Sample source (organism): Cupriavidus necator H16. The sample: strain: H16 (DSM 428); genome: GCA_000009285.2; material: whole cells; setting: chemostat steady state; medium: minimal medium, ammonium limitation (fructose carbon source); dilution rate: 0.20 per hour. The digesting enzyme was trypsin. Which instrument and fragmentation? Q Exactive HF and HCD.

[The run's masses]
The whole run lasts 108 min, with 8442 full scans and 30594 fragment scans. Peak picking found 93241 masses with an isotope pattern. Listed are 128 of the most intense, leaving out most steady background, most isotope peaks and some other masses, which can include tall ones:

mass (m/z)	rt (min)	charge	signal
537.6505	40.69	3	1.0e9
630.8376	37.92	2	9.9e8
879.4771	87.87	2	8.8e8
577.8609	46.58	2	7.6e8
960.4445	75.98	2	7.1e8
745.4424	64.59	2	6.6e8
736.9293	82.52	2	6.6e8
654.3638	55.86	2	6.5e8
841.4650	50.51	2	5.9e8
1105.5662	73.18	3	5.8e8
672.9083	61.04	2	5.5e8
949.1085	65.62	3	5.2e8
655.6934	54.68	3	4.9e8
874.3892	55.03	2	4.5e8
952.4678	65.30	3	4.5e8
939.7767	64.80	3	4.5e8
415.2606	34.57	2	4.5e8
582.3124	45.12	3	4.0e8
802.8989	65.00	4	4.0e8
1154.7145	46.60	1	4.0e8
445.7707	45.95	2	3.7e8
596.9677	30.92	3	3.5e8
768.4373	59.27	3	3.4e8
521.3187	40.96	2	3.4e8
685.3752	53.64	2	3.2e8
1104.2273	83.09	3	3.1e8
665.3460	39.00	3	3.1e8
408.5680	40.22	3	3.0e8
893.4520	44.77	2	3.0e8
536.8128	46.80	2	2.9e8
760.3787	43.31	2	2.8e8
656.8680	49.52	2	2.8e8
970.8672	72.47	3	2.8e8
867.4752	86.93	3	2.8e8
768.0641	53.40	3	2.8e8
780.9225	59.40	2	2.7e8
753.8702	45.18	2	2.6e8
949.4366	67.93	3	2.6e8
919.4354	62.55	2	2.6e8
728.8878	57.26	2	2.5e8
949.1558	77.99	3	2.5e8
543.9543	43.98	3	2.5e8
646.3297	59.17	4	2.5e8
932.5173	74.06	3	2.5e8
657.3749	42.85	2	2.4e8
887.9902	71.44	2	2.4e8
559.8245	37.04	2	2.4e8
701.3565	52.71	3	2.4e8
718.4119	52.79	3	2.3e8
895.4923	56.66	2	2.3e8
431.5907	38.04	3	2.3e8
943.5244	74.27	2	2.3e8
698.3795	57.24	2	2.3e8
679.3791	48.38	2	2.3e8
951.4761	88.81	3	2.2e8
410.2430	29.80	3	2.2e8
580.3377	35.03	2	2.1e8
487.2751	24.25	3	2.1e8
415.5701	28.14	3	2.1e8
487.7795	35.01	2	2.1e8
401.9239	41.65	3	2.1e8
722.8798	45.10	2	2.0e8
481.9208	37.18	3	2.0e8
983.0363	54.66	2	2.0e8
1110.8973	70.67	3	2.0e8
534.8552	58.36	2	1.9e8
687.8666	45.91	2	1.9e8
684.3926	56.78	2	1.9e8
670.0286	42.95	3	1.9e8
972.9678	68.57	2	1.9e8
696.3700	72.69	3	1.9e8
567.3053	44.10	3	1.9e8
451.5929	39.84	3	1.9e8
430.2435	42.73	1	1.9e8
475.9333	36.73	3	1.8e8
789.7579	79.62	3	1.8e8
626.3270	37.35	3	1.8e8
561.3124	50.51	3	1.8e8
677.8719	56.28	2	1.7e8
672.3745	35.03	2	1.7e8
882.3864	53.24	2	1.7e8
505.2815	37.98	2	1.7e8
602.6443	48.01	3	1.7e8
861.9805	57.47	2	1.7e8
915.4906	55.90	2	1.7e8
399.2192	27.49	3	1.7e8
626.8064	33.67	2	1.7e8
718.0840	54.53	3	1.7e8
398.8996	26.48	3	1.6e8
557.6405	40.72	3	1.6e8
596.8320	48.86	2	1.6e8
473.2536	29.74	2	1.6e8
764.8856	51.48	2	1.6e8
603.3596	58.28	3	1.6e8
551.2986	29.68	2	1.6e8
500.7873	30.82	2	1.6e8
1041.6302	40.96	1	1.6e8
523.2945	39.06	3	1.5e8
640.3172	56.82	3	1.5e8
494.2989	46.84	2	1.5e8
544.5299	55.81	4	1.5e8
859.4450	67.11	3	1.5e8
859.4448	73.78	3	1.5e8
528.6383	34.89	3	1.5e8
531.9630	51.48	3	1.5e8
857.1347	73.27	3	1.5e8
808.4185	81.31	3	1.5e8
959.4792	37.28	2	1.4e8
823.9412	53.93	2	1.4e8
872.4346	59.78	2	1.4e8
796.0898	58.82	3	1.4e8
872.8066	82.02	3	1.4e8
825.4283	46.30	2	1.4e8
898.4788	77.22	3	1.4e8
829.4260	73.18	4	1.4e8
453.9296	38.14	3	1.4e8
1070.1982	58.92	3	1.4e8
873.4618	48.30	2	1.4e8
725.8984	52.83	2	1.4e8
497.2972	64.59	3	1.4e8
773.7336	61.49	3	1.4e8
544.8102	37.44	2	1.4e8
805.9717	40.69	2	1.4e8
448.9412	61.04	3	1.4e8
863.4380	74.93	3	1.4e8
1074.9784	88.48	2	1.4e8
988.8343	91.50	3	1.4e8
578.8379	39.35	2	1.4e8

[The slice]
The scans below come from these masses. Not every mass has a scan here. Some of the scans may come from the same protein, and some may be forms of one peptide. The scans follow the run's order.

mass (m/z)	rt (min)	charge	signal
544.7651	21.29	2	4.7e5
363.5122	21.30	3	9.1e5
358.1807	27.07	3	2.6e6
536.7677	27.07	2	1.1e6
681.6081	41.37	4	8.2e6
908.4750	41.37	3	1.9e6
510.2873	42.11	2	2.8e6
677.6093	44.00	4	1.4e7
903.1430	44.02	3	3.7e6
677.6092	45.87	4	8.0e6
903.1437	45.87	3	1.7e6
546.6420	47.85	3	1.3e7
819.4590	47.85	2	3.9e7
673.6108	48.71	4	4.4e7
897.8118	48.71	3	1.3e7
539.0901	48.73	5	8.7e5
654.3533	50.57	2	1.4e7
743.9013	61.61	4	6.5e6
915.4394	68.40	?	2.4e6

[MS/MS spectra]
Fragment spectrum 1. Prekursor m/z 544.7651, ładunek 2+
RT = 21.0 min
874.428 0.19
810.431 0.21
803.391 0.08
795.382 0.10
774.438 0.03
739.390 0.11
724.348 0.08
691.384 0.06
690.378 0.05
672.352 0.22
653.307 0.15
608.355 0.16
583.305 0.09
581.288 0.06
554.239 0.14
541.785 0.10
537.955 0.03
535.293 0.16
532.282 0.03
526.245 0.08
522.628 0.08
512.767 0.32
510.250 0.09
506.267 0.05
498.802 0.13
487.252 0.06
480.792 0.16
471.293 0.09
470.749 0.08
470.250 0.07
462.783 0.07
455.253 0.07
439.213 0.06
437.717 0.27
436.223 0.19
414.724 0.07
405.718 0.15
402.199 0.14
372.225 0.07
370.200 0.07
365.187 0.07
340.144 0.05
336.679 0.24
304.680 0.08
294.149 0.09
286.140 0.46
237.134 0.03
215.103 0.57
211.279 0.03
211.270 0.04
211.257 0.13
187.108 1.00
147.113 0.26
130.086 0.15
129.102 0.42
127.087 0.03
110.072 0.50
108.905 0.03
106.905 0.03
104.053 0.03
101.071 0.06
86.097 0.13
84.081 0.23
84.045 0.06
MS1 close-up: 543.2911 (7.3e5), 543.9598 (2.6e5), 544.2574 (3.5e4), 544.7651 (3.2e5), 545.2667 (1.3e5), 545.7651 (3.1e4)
Peak identities:
147.113  y1
294.149  y2
365.187  y3
436.223  y4
535.293  y5
672.352  y6
336.679  y6^2
803.391  y7
402.199  y7^2
874.428  y8
437.717  y8^2
487.252  y9^2
215.103  b2
286.140  b3
554.239  b5
653.307  b6
724.348  b7
795.382  b8
129.102  y1-H2O
130.086  y1-NH3
372.225  y4-CH4SO
471.293  y5-CH4SO
608.355  y6-CH4SO
304.680  y6-CH4SO^2
739.390  y7-CH4SO
370.200  y7-CH4SO^2
810.431  y8-CH4SO
405.718  y8-CH4SO^2
455.253  y9-CH4SO^2
187.108  a2
526.245  a5
512.767  prec-CH4SO^2
237.134  internal-HV
340.144  internal-AMH
439.213  internal-VAMH
84.081  imm(K-NH3)
104.053  imm(M)
110.072  imm(H)
Putative peptide: DVAMHVAAM[Oxidation]K
Reliability: 99%
Could also be: nothing close

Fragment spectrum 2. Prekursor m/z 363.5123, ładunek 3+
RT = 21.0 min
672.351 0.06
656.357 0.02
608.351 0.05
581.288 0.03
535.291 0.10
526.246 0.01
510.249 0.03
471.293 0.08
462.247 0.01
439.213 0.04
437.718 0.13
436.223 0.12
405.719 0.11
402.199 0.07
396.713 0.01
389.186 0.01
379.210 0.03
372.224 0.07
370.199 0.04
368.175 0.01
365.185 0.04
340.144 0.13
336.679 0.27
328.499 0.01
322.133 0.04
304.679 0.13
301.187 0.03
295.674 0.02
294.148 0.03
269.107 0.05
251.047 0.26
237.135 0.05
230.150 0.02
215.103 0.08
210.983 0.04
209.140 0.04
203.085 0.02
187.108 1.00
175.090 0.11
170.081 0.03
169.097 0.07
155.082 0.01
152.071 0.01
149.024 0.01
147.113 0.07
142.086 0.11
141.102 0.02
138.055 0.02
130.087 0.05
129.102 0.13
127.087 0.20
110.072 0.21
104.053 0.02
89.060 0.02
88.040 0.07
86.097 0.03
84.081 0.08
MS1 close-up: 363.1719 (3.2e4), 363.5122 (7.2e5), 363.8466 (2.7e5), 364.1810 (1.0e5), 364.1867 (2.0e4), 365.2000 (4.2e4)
The same neutral mass as scan 1, at another charge and at about the same time. Shared peaks include that scan's y2, y3, y4, y5, y6, y6^2, y7^2 and y8^2.
Peak identities:
147.113  y1
294.148  y2
365.185  y3
436.223  y4
535.291  y5
672.351  y6
336.679  y6^2
402.199  y7^2
437.718  y8^2
215.103  b2
129.102  y1-H2O
130.087  y1-NH3
230.150  y2-CH4SO
301.187  y3-CH4SO
372.224  y4-CH4SO
471.293  y5-CH4SO
608.351  y6-CH4SO
304.679  y6-CH4SO^2
370.199  y7-CH4SO^2
405.719  y8-CH4SO^2
389.186  b8-H2O^2
88.040  a1
187.108  a2
175.090  internal-AM-CO
203.085  internal-AM
209.140  internal-HV-CO
237.135  internal-HV
269.107  internal-MH
340.144  internal-AMH
368.175  internal-MHV
379.210  internal-HVAA
439.213  internal-VAMH
84.081  imm(K-NH3)
104.053  imm(M)
110.072  imm(H)
Putative peptide: DVAMHVAAM[Oxidation]K
Reliability: 99%
Could also be: nothing close

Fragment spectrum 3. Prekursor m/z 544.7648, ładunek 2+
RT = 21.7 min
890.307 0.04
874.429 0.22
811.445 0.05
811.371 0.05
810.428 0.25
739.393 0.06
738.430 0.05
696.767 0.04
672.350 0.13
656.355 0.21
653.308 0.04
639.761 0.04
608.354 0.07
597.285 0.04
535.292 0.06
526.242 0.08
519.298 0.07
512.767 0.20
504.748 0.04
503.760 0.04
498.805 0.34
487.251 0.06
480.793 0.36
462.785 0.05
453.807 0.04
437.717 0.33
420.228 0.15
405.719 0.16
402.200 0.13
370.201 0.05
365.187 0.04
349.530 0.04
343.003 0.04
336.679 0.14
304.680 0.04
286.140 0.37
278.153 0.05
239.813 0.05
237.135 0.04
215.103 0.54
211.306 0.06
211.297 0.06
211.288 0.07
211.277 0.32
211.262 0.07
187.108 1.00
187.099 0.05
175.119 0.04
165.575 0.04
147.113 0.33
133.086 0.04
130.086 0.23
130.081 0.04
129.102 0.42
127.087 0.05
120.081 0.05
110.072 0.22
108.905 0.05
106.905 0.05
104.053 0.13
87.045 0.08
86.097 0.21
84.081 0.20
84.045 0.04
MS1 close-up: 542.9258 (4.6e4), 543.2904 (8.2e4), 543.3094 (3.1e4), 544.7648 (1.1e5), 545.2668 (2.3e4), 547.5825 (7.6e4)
Same neutral mass as scan 2, in a different charge state. A modification may sit on another residue here, which would move the fragments between the two sites. The peaks in common include that scan's b2, y1, y7^2 and y8^2.
Peak identities:
147.113  y1
278.153  y2
420.228  y4
519.298  y5
656.355  y6
402.200  y7^2
874.429  y8
437.717  y8^2
487.251  y9^2
215.103  b2
286.140  b3
811.371  b8
129.102  y1-H2O
130.086  y1-NH3
739.393  y7-CH4SO
370.201  y7-CH4SO^2
810.428  y8-CH4SO
405.719  y8-CH4SO^2
187.108  a2
512.767  prec-CH4SO^2
237.135  internal-HV
84.081  imm(K-NH3)
104.053  imm(M)
110.072  imm(H)
Putative peptide: DVAM[Oxidation]HVAAMK
Reliability: 60%
Could also be: DVAMHVAAM[Oxidation]K (35%)

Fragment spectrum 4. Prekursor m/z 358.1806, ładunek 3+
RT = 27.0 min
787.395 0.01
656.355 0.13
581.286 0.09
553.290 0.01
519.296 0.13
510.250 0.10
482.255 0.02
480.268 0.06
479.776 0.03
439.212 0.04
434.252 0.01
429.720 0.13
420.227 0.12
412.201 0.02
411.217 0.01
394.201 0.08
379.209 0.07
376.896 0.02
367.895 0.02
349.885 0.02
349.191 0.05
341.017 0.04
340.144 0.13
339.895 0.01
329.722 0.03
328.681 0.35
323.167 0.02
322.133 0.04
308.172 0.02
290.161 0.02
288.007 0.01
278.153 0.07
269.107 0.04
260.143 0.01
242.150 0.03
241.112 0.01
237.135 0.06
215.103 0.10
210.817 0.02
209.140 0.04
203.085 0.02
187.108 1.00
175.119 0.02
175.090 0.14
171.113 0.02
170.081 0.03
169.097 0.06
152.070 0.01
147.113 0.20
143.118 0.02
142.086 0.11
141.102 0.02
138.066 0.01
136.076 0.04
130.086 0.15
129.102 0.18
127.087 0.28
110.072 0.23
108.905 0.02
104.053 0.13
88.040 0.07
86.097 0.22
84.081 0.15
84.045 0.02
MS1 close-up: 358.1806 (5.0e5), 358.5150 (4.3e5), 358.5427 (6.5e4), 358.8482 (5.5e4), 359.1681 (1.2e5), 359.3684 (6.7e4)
Against scan 2, this peptide measures about 16.00 Da lighter. Recurring here: scan 2's b2 and y1. Moved by the same mass: scan 2's y2 to 278.153, y3 to 349.191, y4 to 420.227, y5 to 519.296, y6 to 656.355.
Peak identities:
147.113  y1
278.153  y2
349.191  y3
420.227  y4
519.296  y5
656.355  y6
328.681  y6^2
787.395  y7
394.201  y7^2
429.720  y8^2
215.103  b2
129.102  y1-H2O
130.086  y1-NH3
260.143  y2-H2O
88.040  a1
187.108  a2
143.118  internal-VA-CO
171.113  internal-VA
175.090  internal-AM-CO
203.085  internal-AM
209.140  internal-HV-CO
237.135  internal-HV
241.112  internal-MH-CO
242.150  internal-VAA
269.107  internal-MH
308.172  internal-HVA
340.144  internal-AMH
379.209  internal-HVAA
439.212  internal-VAMH
84.081  imm(K-NH3)
104.053  imm(M)
110.072  imm(H)
Putative peptide: DVAMHVAAMK
Reliability: 99%
Could also be: nothing close

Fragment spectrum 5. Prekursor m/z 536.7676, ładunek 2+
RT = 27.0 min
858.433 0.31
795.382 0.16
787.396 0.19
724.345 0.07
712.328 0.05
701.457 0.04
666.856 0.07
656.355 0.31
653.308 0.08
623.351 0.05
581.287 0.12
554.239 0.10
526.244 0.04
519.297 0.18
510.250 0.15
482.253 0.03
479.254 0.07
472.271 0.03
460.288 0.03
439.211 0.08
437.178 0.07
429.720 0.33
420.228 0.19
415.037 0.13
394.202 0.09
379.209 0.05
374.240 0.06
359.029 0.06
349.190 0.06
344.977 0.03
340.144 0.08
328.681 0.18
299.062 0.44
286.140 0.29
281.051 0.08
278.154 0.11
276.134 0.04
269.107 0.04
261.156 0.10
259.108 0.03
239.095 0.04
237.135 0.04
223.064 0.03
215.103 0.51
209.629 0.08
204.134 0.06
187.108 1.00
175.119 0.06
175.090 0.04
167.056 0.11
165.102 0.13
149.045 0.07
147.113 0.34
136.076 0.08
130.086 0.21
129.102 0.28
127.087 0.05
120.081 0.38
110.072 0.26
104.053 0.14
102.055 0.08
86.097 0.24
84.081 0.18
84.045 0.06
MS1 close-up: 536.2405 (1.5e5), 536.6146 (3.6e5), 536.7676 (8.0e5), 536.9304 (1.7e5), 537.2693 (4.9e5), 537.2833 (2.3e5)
Same neutral mass as scan 4, in a different charge state and at about the same time. Recurring here: that scan's y3, y4, y5, y6, y6^2, y7, y7^2 and y8^2.
Peak identities:
147.113  y1
278.154  y2
349.190  y3
420.228  y4
519.297  y5
656.355  y6
328.681  y6^2
787.396  y7
394.202  y7^2
858.433  y8
429.720  y8^2
479.254  y9^2
215.103  b2
286.140  b3
554.239  b5
653.308  b6
724.345  b7
795.382  b8
129.102  y1-H2O
130.086  y1-NH3
187.108  a2
526.244  a5
237.135  internal-HV
269.107  internal-MH
340.144  internal-AMH
379.209  internal-HVAA
439.211  internal-VAMH
84.081  imm(K-NH3)
104.053  imm(M)
110.072  imm(H)
Putative peptide: DVAMHVAAMK
Reliability: 99%
Could also be: nothing close

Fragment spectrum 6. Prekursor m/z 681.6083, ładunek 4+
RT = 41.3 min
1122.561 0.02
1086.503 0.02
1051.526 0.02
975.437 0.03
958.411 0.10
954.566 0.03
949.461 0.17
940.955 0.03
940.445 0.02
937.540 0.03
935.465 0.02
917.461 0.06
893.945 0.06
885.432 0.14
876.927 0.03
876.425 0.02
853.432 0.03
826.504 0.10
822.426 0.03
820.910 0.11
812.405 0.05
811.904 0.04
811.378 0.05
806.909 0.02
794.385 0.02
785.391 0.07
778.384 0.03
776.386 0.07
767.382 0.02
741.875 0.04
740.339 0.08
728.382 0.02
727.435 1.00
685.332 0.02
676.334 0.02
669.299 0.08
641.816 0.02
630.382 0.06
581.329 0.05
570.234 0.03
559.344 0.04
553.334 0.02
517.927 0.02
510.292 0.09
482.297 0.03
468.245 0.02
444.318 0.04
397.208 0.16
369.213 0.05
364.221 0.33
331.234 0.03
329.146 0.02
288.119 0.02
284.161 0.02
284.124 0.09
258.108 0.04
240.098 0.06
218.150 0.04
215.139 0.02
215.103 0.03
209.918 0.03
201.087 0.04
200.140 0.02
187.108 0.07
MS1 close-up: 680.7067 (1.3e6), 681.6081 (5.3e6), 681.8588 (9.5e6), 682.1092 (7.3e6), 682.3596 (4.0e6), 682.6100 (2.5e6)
Peak identities:
218.150  y2
331.234  y3
444.318  y4
559.344  y5
630.382  y6
727.435  y7
364.221  y7^2
826.504  y8
954.566  y9
215.103  b2
570.234  b5
669.299  b6
740.339  b7
811.378  b8
958.411  b9
1086.503  b10
641.816  b12^2
685.332  b13^2
741.875  b14^2
785.391  b15^2
820.910  b16^2
885.432  b17^2
949.461  b18^2
200.140  y2-H2O
937.540  y9-NH3
676.334  b13-H2O^2
776.386  b15-H2O^2
811.904  b16-H2O^2
812.405  b16-NH3^2
876.425  b17-H2O^2
940.955  b18-NH3^2
187.108  a2
201.087  internal-AE
240.098  internal-EQ-H2O
258.108  internal-EQ
284.124  internal-PAD
284.161  internal-PVS
288.119  internal-SAE
329.146  internal-AEQ
397.208  internal-PADL
510.292  internal-PADLI
581.329  internal-PADLIA
876.927  b17-H2O^2 isotope
Putative peptide: DVAM[Oxidation]HVAAM[Oxidation]KPVSLSAEQVPADLIAK
Reliability: 99%
Could also be: nothing close

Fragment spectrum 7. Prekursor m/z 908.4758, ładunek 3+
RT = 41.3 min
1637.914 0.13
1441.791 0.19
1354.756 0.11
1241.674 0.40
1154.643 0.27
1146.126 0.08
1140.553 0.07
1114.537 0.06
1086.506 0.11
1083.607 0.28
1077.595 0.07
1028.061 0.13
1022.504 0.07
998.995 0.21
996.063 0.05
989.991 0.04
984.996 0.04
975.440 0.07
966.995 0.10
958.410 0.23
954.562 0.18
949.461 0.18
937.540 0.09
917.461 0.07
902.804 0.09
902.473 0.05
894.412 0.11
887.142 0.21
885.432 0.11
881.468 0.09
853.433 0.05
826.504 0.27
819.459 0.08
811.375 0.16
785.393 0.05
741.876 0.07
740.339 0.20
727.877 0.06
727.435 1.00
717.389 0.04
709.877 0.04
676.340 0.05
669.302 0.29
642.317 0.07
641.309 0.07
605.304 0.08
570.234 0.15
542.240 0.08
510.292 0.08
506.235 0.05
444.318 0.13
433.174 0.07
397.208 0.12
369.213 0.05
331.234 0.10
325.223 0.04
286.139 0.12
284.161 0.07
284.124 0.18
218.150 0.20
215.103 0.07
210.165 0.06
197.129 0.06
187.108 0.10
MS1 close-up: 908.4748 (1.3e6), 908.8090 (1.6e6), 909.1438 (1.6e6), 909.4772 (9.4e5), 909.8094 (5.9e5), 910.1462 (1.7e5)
Same neutral mass as scan 6, at another charge and at about the same time. Recurring here: that scan's b17^2, b18^2, y2, y3, y4, y7, y8 and y9.
Peak identities:
218.150  y2
331.234  y3
444.318  y4
727.435  y7
826.504  y8
954.562  y9
1083.607  y10
1154.643  y11
1241.674  y12
1354.756  y13
1441.791  y14
1637.914  y16
819.459  y16^2
1028.061  y20^2
1077.595  y21^2
1146.126  y22^2
215.103  b2
286.139  b3
433.174  b4
570.234  b5
669.302  b6
740.339  b7
811.375  b8
958.410  b9
1086.506  b10
741.876  b14^2
785.393  b15^2
885.432  b17^2
949.461  b18^2
998.995  b19^2
1140.553  b22^2
937.540  y9-NH3
996.063  y20-CH4SO^2
506.235  b5-CH4SO
605.304  b6-CH4SO
676.340  b7-CH4SO
894.412  b9-CH4SO
1022.504  b10-CH4SO
989.991  b19-H2O^2
187.108  a2
542.240  a5
641.309  a6
887.142  prec-CH4SO^3
902.473  prec-H2O^3
902.804  prec-NH3^3
197.129  internal-PV
284.124  internal-PAD
284.161  internal-PVS
325.223  internal-KPV
397.208  internal-PADL
510.292  internal-PADLI
Putative peptide: DVAM[Oxidation]HVAAM[Oxidation]KPVSLSAEQVPADLIAK
Reliability: 99%
Could also be: nothing close

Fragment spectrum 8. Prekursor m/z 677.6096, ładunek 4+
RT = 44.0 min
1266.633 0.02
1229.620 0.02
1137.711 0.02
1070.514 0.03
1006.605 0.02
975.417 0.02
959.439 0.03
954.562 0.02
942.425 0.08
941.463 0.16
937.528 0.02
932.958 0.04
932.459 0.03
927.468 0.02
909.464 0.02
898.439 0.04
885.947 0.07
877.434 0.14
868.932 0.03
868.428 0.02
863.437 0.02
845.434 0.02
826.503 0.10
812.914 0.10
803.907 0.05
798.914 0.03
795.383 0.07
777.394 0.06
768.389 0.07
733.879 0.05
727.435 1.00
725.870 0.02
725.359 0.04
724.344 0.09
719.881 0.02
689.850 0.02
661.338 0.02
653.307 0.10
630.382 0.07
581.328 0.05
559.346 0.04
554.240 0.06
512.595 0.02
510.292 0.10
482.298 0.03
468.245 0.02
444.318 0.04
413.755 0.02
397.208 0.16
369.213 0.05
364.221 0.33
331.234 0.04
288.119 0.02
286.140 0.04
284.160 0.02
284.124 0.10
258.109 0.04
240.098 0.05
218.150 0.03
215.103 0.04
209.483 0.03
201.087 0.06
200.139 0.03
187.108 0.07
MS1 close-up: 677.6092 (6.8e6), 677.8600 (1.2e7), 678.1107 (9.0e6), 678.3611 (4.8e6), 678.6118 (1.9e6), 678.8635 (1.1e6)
Compared with scan 6, this peptide measures about 15.99 Da lighter. The peaks in common include that scan's y3, y4, y5, y6, y7, y7^2, y8 and y9. Moved by the same mass: that scan's b5 to 554.240, b6 to 653.307, b7 to 724.344, b8 to 795.383, b9 to 942.425.
Peak identities:
218.150  y2
331.234  y3
444.318  y4
559.346  y5
630.382  y6
727.435  y7
364.221  y7^2
826.503  y8
413.755  y8^2
954.562  y9
215.103  b2
286.140  b3
554.240  b5
653.307  b6
724.344  b7
795.383  b8
942.425  b9
1070.514  b10
1266.633  b12
733.879  b14^2
777.394  b15^2
812.914  b16^2
877.434  b17^2
941.463  b18^2
200.139  y2-H2O
937.528  y9-NH3
725.359  b14-NH3^2
768.389  b15-H2O^2
803.907  b16-H2O^2
868.428  b17-H2O^2
932.459  b18-H2O^2
932.958  b18-NH3^2
187.108  a2
201.087  internal-AE
240.098  internal-EQ-H2O
258.109  internal-EQ
284.124  internal-PAD
284.160  internal-PVS
288.119  internal-SAE
397.208  internal-PADL
510.292  internal-PADLI
581.328  internal-PADLIA
868.932  b17-H2O^2 isotope
Putative peptide: DVAMHVAAM[Oxidation]KPVSLSAEQVPADLIAK
Reliability: 99%
Could also be: nothing close

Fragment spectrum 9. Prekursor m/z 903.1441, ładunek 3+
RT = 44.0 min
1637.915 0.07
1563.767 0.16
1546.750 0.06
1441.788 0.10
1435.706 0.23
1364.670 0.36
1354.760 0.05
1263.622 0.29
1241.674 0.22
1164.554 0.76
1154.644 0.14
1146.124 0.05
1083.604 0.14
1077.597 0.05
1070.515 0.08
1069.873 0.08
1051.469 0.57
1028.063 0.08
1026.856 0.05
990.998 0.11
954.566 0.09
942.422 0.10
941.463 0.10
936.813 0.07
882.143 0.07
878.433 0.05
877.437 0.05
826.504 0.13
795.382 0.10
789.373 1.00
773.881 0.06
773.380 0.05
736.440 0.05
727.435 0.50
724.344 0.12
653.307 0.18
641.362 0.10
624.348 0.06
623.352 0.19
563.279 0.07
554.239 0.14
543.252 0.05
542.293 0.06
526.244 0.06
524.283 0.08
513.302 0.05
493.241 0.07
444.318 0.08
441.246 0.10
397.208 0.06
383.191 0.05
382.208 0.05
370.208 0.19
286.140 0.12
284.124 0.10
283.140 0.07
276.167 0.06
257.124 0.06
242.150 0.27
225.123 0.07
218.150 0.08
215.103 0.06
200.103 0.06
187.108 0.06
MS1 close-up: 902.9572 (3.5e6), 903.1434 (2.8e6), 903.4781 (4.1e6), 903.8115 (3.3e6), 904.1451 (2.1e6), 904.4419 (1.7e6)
Same neutral mass as scan 8, in a different charge state and at about the same time. Recurring here: scan 8's b10, b17^2, b18^2, y2, y4, y7, y8 and y9.
Peak identities:
218.150  y2
444.318  y4
727.435  y7
826.504  y8
954.566  y9
1083.604  y10
1154.644  y11
1241.674  y12
1354.760  y13
1441.788  y14
1637.915  y16
1028.063  y20^2
1077.597  y21^2
1146.124  y22^2
215.103  b2
286.140  b3
554.239  b5
653.307  b6
724.344  b7
795.382  b8
942.422  b9
1070.515  b10
877.437  b17^2
941.463  b18^2
990.998  b19^2
187.108  a2
526.244  a5
284.124  internal-PAD
383.191  internal-VPAD
397.208  internal-PADL
Putative peptide: DVAMHVAAM[Oxidation]KPVSLSAEQVPADLIAK
Reliability: 99%
Could also be: nothing close
Probable second peptide in the scan: IQQATVLFDPETGETR [z=2] - b2 242.150, y2 276.167, b3 370.208, b4 441.246, b5 542.293, y5 563.279, b6 641.362, y7 789.373, y9 1051.469, y10 1164.554, y11 1263.622, y12 1364.670, y13 1435.706, y14 1563.767

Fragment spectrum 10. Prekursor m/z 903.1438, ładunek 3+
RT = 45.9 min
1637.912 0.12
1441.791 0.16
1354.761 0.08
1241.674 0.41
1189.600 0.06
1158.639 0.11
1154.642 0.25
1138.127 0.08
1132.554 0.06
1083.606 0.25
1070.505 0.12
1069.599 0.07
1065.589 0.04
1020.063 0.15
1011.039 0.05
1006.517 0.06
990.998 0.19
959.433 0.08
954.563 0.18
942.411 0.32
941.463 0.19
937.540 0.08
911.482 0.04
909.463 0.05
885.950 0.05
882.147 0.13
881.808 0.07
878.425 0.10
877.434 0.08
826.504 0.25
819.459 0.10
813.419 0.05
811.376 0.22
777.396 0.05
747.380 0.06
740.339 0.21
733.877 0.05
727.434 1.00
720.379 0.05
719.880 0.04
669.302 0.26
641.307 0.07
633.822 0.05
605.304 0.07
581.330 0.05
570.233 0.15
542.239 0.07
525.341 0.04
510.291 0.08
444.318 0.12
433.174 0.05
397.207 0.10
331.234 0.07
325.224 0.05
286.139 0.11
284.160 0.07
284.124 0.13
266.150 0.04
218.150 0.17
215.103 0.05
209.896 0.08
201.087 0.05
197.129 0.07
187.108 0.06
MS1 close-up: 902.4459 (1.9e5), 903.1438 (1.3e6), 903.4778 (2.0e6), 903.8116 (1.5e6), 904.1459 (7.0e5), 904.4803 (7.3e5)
The same neutral mass as scan 8, at another charge, but 2 min later. A modification may sit on another residue here, which would move the fragments between the two sites. Shared peaks include scan 8's b17^2, b18^2, y2, y3, y4, y7, y8 and y9.
Peak identities:
218.150  y2
331.234  y3
444.318  y4
727.434  y7
826.504  y8
954.563  y9
1083.606  y10
1154.642  y11
1241.674  y12
1354.761  y13
1441.791  y14
1637.912  y16
819.459  y16^2
1020.063  y20^2
1069.599  y21^2
1138.127  y22^2
215.103  b2
286.139  b3
433.174  b4
570.233  b5
669.302  b6
740.339  b7
811.376  b8
942.411  b9
1070.505  b10
633.822  b12^2
733.877  b14^2
777.396  b15^2
877.434  b17^2
941.463  b18^2
990.998  b19^2
1132.554  b22^2
937.540  y9-NH3
1065.589  y10-H2O
605.304  b6-CH4SO
747.380  b8-CH4SO
878.425  b9-CH4SO
1006.517  b10-CH4SO
187.108  a2
542.239  a5
641.307  a6
881.808  prec-CH4SO^3
197.129  internal-PV
201.087  internal-AE
266.150  internal-PVS-H2O
284.124  internal-PAD
284.160  internal-PVS
325.224  internal-KPV
397.207  internal-PADL
510.291  internal-PADLI
581.330  internal-PADLIA
882.147  prec-CH4SO^3 isotope
Putative peptide: DVAM[Oxidation]HVAAMKPVSLSAEQVPADLIAK
Reliability: 99%
Could also be: nothing close

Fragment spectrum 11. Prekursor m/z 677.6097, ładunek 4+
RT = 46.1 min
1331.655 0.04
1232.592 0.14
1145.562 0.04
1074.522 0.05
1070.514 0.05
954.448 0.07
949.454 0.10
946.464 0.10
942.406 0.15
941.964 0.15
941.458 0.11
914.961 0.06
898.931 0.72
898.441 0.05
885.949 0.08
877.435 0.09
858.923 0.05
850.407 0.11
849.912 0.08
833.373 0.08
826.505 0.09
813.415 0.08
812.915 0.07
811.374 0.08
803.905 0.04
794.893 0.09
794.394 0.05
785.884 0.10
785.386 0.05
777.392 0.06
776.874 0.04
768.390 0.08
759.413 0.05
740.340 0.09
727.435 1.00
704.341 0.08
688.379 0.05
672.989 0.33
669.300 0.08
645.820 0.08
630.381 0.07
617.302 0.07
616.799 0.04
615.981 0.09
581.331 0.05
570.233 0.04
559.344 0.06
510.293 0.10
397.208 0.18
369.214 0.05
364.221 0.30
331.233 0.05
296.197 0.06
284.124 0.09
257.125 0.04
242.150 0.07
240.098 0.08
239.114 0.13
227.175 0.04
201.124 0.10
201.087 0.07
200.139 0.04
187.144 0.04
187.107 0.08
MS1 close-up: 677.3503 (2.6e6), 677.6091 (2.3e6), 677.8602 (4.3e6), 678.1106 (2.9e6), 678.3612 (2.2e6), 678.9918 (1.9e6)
Same neutral mass as scan 10, at another charge and at about the same time. The peaks in common include that scan's b9, b10, b15^2, b17^2, b18^2, y3, y7 and y8.
Peak identities:
331.233  y3
559.344  y5
630.381  y6
727.435  y7
364.221  y7^2
826.505  y8
570.233  b5
669.300  b6
740.340  b7
811.374  b8
942.406  b9
1070.514  b10
777.392  b15^2
812.915  b16^2
877.435  b17^2
941.458  b18^2
200.139  y2-H2O
201.124  y2-NH3
768.390  b15-H2O^2
803.905  b16-H2O^2
187.107  a2
242.150  internal-VAA
284.124  internal-PAD
397.208  internal-PADL
510.293  internal-PADLI
581.331  internal-PADLIA
813.415  b16^2 isotope
941.964  b18^2 isotope
Putative peptide: DVAM[Oxidation]HVAAMKPVSLSAEQVPADLIAK
Reliability: 99%
Could also be: nothing close

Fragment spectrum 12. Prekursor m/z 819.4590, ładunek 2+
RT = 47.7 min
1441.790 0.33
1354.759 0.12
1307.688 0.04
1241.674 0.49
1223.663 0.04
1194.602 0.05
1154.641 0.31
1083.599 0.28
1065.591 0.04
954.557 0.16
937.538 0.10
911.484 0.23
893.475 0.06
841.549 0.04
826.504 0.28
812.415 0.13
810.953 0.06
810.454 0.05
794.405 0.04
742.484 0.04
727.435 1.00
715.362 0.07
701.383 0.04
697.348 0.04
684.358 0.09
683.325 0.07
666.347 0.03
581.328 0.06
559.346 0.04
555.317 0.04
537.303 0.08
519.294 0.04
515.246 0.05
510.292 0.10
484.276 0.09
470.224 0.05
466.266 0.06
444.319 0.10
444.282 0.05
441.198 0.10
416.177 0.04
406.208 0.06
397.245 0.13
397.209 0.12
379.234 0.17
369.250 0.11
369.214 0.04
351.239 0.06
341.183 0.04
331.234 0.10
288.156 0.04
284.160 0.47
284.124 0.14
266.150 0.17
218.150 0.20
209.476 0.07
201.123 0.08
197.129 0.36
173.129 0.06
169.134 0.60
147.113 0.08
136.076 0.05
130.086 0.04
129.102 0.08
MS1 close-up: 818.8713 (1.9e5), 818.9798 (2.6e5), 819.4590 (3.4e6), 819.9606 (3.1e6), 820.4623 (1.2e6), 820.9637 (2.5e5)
Against scan 8, this peptide measures about 1069.51 Da lighter. The peaks in common include scan 8's y2, y3, y4, y5, y7, y8 and y9. Moved by the same mass: that scan's b12 to 197.129 (b2 here).
Peak identities:
147.113  y1
218.150  y2
331.234  y3
444.319  y4
559.346  y5
727.435  y7
826.504  y8
954.557  y9
1083.599  y10
1154.641  y11
1241.674  y12
1354.759  y13
1441.790  y14
197.129  b2
284.160  b3
397.245  b4
484.276  b5
555.317  b6
684.358  b7
812.415  b8
911.484  b9
1194.602  b12
1307.688  b13
129.102  y1-H2O
130.086  y1-NH3
201.123  y2-NH3
937.538  y9-NH3
1065.591  y10-H2O
1223.663  y12-H2O
266.150  b3-H2O
379.234  b4-H2O
466.266  b5-H2O
537.303  b6-H2O
666.347  b7-H2O
794.405  b8-H2O
893.475  b9-H2O
169.134  a2
369.250  a4
810.454  prec-H2O^2
810.953  prec-NH3^2
284.124  internal-PAD
288.156  internal-SLS
397.209  internal-PADL
416.177  internal-SAEQ
510.292  internal-PADLI
581.328  internal-PADLIA
Putative peptide: PVSLSAEQVPADLIAK
Reliability: 99%
Could also be: nothing close

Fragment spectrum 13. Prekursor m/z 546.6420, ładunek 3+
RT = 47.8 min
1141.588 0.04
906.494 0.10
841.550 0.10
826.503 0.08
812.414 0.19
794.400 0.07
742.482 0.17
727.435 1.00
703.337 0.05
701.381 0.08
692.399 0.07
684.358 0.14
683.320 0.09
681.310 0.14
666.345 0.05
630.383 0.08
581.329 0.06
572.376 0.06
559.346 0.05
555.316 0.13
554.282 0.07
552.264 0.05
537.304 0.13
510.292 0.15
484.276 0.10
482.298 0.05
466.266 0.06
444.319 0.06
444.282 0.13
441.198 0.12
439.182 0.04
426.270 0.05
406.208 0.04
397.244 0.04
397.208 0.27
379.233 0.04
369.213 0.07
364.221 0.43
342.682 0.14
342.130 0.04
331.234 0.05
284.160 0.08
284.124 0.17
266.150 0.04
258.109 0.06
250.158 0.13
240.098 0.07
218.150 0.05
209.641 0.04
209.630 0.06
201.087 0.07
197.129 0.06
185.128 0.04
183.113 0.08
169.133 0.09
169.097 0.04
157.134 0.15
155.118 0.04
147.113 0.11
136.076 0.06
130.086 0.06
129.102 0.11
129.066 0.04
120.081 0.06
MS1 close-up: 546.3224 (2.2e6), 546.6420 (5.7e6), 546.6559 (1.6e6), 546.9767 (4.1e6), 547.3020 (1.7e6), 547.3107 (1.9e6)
The same neutral mass as scan 12, at another charge and at about the same time. Shared peaks include scan 12's b8, y1, y2, y3, y4, y5, y7 and y8.
Peak identities:
147.113  y1
218.150  y2
331.234  y3
444.319  y4
559.346  y5
630.383  y6
727.435  y7
364.221  y7^2
826.503  y8
197.129  b2
284.160  b3
397.244  b4
484.276  b5
555.316  b6
684.358  b7
812.414  b8
129.102  y1-H2O
130.086  y1-NH3
266.150  b3-H2O
379.233  b4-H2O
466.266  b5-H2O
537.304  b6-H2O
666.345  b7-H2O
794.400  b8-H2O
169.133  a2
157.134  internal-IA-CO
169.097  internal-PA
185.128  internal-IA
201.087  internal-AE
240.098  internal-EQ-H2O
258.109  internal-EQ
284.124  internal-PAD
397.208  internal-PADL
510.292  internal-PADLI
581.329  internal-PADLIA
Putative peptide: PVSLSAEQVPADLIAK
Reliability: 99%
Could also be: nothing close

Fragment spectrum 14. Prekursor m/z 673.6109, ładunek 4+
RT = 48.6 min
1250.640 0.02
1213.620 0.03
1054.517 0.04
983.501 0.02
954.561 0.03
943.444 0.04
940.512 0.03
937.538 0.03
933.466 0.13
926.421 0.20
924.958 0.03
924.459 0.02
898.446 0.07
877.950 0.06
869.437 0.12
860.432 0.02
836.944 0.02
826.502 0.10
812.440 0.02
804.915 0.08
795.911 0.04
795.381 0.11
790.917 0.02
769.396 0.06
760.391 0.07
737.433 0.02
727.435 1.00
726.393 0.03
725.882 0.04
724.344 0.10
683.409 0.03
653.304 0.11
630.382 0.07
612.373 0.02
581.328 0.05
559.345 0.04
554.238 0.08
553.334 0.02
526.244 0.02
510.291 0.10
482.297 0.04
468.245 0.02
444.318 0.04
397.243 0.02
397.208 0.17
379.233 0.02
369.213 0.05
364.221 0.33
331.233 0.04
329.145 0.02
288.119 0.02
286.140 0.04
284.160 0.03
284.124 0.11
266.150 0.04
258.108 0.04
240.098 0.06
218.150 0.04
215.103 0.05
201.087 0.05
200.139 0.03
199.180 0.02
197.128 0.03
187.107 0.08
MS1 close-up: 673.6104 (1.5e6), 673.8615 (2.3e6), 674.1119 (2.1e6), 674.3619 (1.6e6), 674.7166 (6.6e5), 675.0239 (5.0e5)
Compared with scan 8, the neutral mass is about 15.99 Da lighter. Shared peaks include scan 8's y3, y4, y5, y6, y7, y7^2, y8 and y9. Shifted by that mass, divided by the ion's charge: that scan's b9 to 926.421, b10 to 1054.517, b12 to 1250.640, b14^2 to 725.882, b15^2 to 769.396.
Peak identities:
218.150  y2
331.233  y3
444.318  y4
559.345  y5
630.382  y6
727.435  y7
364.221  y7^2
826.502  y8
954.561  y9
215.103  b2
286.140  b3
554.238  b5
653.304  b6
724.344  b7
795.381  b8
926.421  b9
1054.517  b10
1250.640  b12
725.882  b14^2
769.396  b15^2
804.915  b16^2
869.437  b17^2
933.466  b18^2
200.139  y2-H2O
612.373  y6-H2O
937.538  y9-NH3
940.512  y18-NH3^2
760.391  b15-H2O^2
795.911  b16-H2O^2
860.432  b17-H2O^2
924.459  b18-H2O^2
924.958  b18-NH3^2
187.107  a2
526.244  a5
197.128  internal-PV
201.087  internal-AE
240.098  internal-EQ-H2O
258.108  internal-EQ
266.150  internal-PVS-H2O
284.124  internal-PAD
284.160  internal-PVS
288.119  internal-SAE
329.145  internal-AEQ
397.208  internal-PADL
397.243  internal-PVSL
510.291  internal-PADLI
581.328  internal-PADLIA
Putative peptide: DVAMHVAAMKPVSLSAEQVPADLIAK
Reliability: 99%
Could also be: nothing close

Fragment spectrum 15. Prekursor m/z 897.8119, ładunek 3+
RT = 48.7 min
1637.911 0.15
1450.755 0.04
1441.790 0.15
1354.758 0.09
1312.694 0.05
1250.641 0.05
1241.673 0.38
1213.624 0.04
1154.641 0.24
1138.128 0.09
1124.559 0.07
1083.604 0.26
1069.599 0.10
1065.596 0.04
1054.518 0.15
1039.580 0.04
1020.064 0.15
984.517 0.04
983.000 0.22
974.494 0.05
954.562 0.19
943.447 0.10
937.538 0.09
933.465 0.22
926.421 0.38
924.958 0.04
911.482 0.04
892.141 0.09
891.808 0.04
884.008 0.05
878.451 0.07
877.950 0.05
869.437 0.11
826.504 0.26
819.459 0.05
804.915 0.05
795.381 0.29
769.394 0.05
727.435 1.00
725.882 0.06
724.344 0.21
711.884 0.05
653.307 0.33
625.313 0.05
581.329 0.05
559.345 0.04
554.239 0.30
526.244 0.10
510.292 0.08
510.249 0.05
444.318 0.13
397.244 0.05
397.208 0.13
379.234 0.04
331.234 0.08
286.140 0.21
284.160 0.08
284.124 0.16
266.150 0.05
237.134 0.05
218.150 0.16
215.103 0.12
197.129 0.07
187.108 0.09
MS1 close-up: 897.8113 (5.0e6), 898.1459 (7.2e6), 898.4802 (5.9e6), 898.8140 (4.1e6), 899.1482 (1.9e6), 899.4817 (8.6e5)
Same neutral mass as scan 14, at another charge and at about the same time. The peaks in common include that scan's b18^2, y2, y3, y4, y5, y7, y8 and y9.
Peak identities:
218.150  y2
331.234  y3
444.318  y4
559.345  y5
727.435  y7
826.504  y8
954.562  y9
1083.604  y10
1154.641  y11
1241.673  y12
1354.758  y13
1441.790  y14
1637.911  y16
819.459  y16^2
1020.064  y20^2
1069.599  y21^2
1138.128  y22^2
215.103  b2
286.140  b3
554.239  b5
653.307  b6
724.344  b7
795.381  b8
926.421  b9
1054.518  b10
1250.641  b12
1450.755  b14
725.882  b14^2
769.394  b15^2
804.915  b16^2
869.437  b17^2
933.465  b18^2
983.000  b19^2
1124.559  b22^2
937.538  y9-NH3
1065.596  y10-H2O
924.958  b18-NH3^2
974.494  b19-NH3^2
187.108  a2
526.244  a5
625.313  a6
891.808  prec-H2O^3
892.141  prec-NH3^3
197.129  internal-PV
237.134  internal-HV
266.150  internal-PVS-H2O
284.124  internal-PAD
284.160  internal-PVS
397.208  internal-PADL
397.244  internal-PVSL
510.292  internal-PADLI
581.329  internal-PADLIA
Putative peptide: DVAMHVAAMKPVSLSAEQVPADLIAK
Reliability: 99%
Could also be: nothing close

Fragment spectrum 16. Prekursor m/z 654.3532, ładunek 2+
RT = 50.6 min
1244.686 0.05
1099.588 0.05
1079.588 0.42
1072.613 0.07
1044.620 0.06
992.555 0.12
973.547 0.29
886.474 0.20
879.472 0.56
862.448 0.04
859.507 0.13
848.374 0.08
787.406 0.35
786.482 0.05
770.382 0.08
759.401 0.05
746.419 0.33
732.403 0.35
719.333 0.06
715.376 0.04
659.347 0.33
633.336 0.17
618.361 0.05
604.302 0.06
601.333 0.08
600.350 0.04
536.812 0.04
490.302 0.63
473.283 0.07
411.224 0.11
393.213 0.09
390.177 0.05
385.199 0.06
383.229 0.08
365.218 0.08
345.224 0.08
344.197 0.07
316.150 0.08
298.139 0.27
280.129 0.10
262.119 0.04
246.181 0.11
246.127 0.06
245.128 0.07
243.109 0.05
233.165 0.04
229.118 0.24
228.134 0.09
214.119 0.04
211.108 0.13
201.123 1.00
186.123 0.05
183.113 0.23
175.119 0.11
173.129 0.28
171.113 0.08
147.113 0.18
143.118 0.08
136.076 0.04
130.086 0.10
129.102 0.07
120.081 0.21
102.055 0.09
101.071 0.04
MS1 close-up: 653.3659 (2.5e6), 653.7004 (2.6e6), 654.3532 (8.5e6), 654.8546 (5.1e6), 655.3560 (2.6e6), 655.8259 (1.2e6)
Peak identities:
147.113  y1
246.181  y2
490.302  y4
618.361  y5
732.403  y6
879.472  y7
992.555  y8
1079.588  y9
229.118  b2
316.150  b3
129.102  y1-H2O
130.086  y1-NH3
601.333  y5-NH3
715.376  y6-NH3
862.448  y7-NH3
211.108  b2-H2O
298.139  b3-H2O
411.224  b4-H2O
102.055  a1
201.123  a2
243.109  internal-NQ
245.128  internal-PF
262.119  internal-FN
344.197  internal-PFV
390.177  internal-FNQ
101.071  imm(Q)
120.081  imm(F)
Putative peptide: EVSLFNQPFVK
Reliability: 99%
Could also be: nothing close
Probable second peptide in the scan: RVVYDLINVVQGEANLR [z=3] - y1 175.119, y4 473.283, b5 633.336, y6 659.347, b6 746.419, y7 787.406, b7 859.507, y8 886.474, b8 973.547, b9 1072.613, y10 1099.588

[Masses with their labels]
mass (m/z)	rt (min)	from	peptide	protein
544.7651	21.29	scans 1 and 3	DVAMHVAAM[Oxidation]K	tsf
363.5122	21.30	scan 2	DVAMHVAAM[Oxidation]K	tsf
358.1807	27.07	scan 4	DVAMHVAAMK	tsf
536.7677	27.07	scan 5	DVAMHVAAMK	tsf
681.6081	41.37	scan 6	DVAM[Oxidation]HVAAM[Oxidation]KPVSLSAEQVPADLIAK	tsf
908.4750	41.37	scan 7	DVAM[Oxidation]HVAAM[Oxidation]KPVSLSAEQVPADLIAK	tsf
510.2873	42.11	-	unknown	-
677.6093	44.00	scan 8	DVAMHVAAM[Oxidation]KPVSLSAEQVPADLIAK	tsf
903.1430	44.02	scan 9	DVAMHVAAM[Oxidation]KPVSLSAEQVPADLIAK	tsf
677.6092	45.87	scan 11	DVAM[Oxidation]HVAAMKPVSLSAEQVPADLIAK	tsf
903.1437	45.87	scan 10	DVAM[Oxidation]HVAAMKPVSLSAEQVPADLIAK	tsf
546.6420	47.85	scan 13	PVSLSAEQVPADLIAK	tsf
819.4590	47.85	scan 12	PVSLSAEQVPADLIAK	tsf
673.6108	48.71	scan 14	DVAMHVAAMKPVSLSAEQVPADLIAK	tsf
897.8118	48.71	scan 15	DVAMHVAAMKPVSLSAEQVPADLIAK	tsf
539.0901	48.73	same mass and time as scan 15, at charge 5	DVAMHVAAMKPVSLSAEQVPADLIAK	tsf
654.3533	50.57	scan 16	EVSLFNQPFVK	tsf
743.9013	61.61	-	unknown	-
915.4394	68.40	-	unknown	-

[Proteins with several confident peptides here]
- Scans 1, 2, 3, 4, 5, 6, 7, 8, 9, 10, 11, 12, 13, 14, 15 and 16: 4 peptides of Elongation factor Ts (tsf, Q0KA17). These scans cover residues 174-199 and 232-242 of its 292 residues.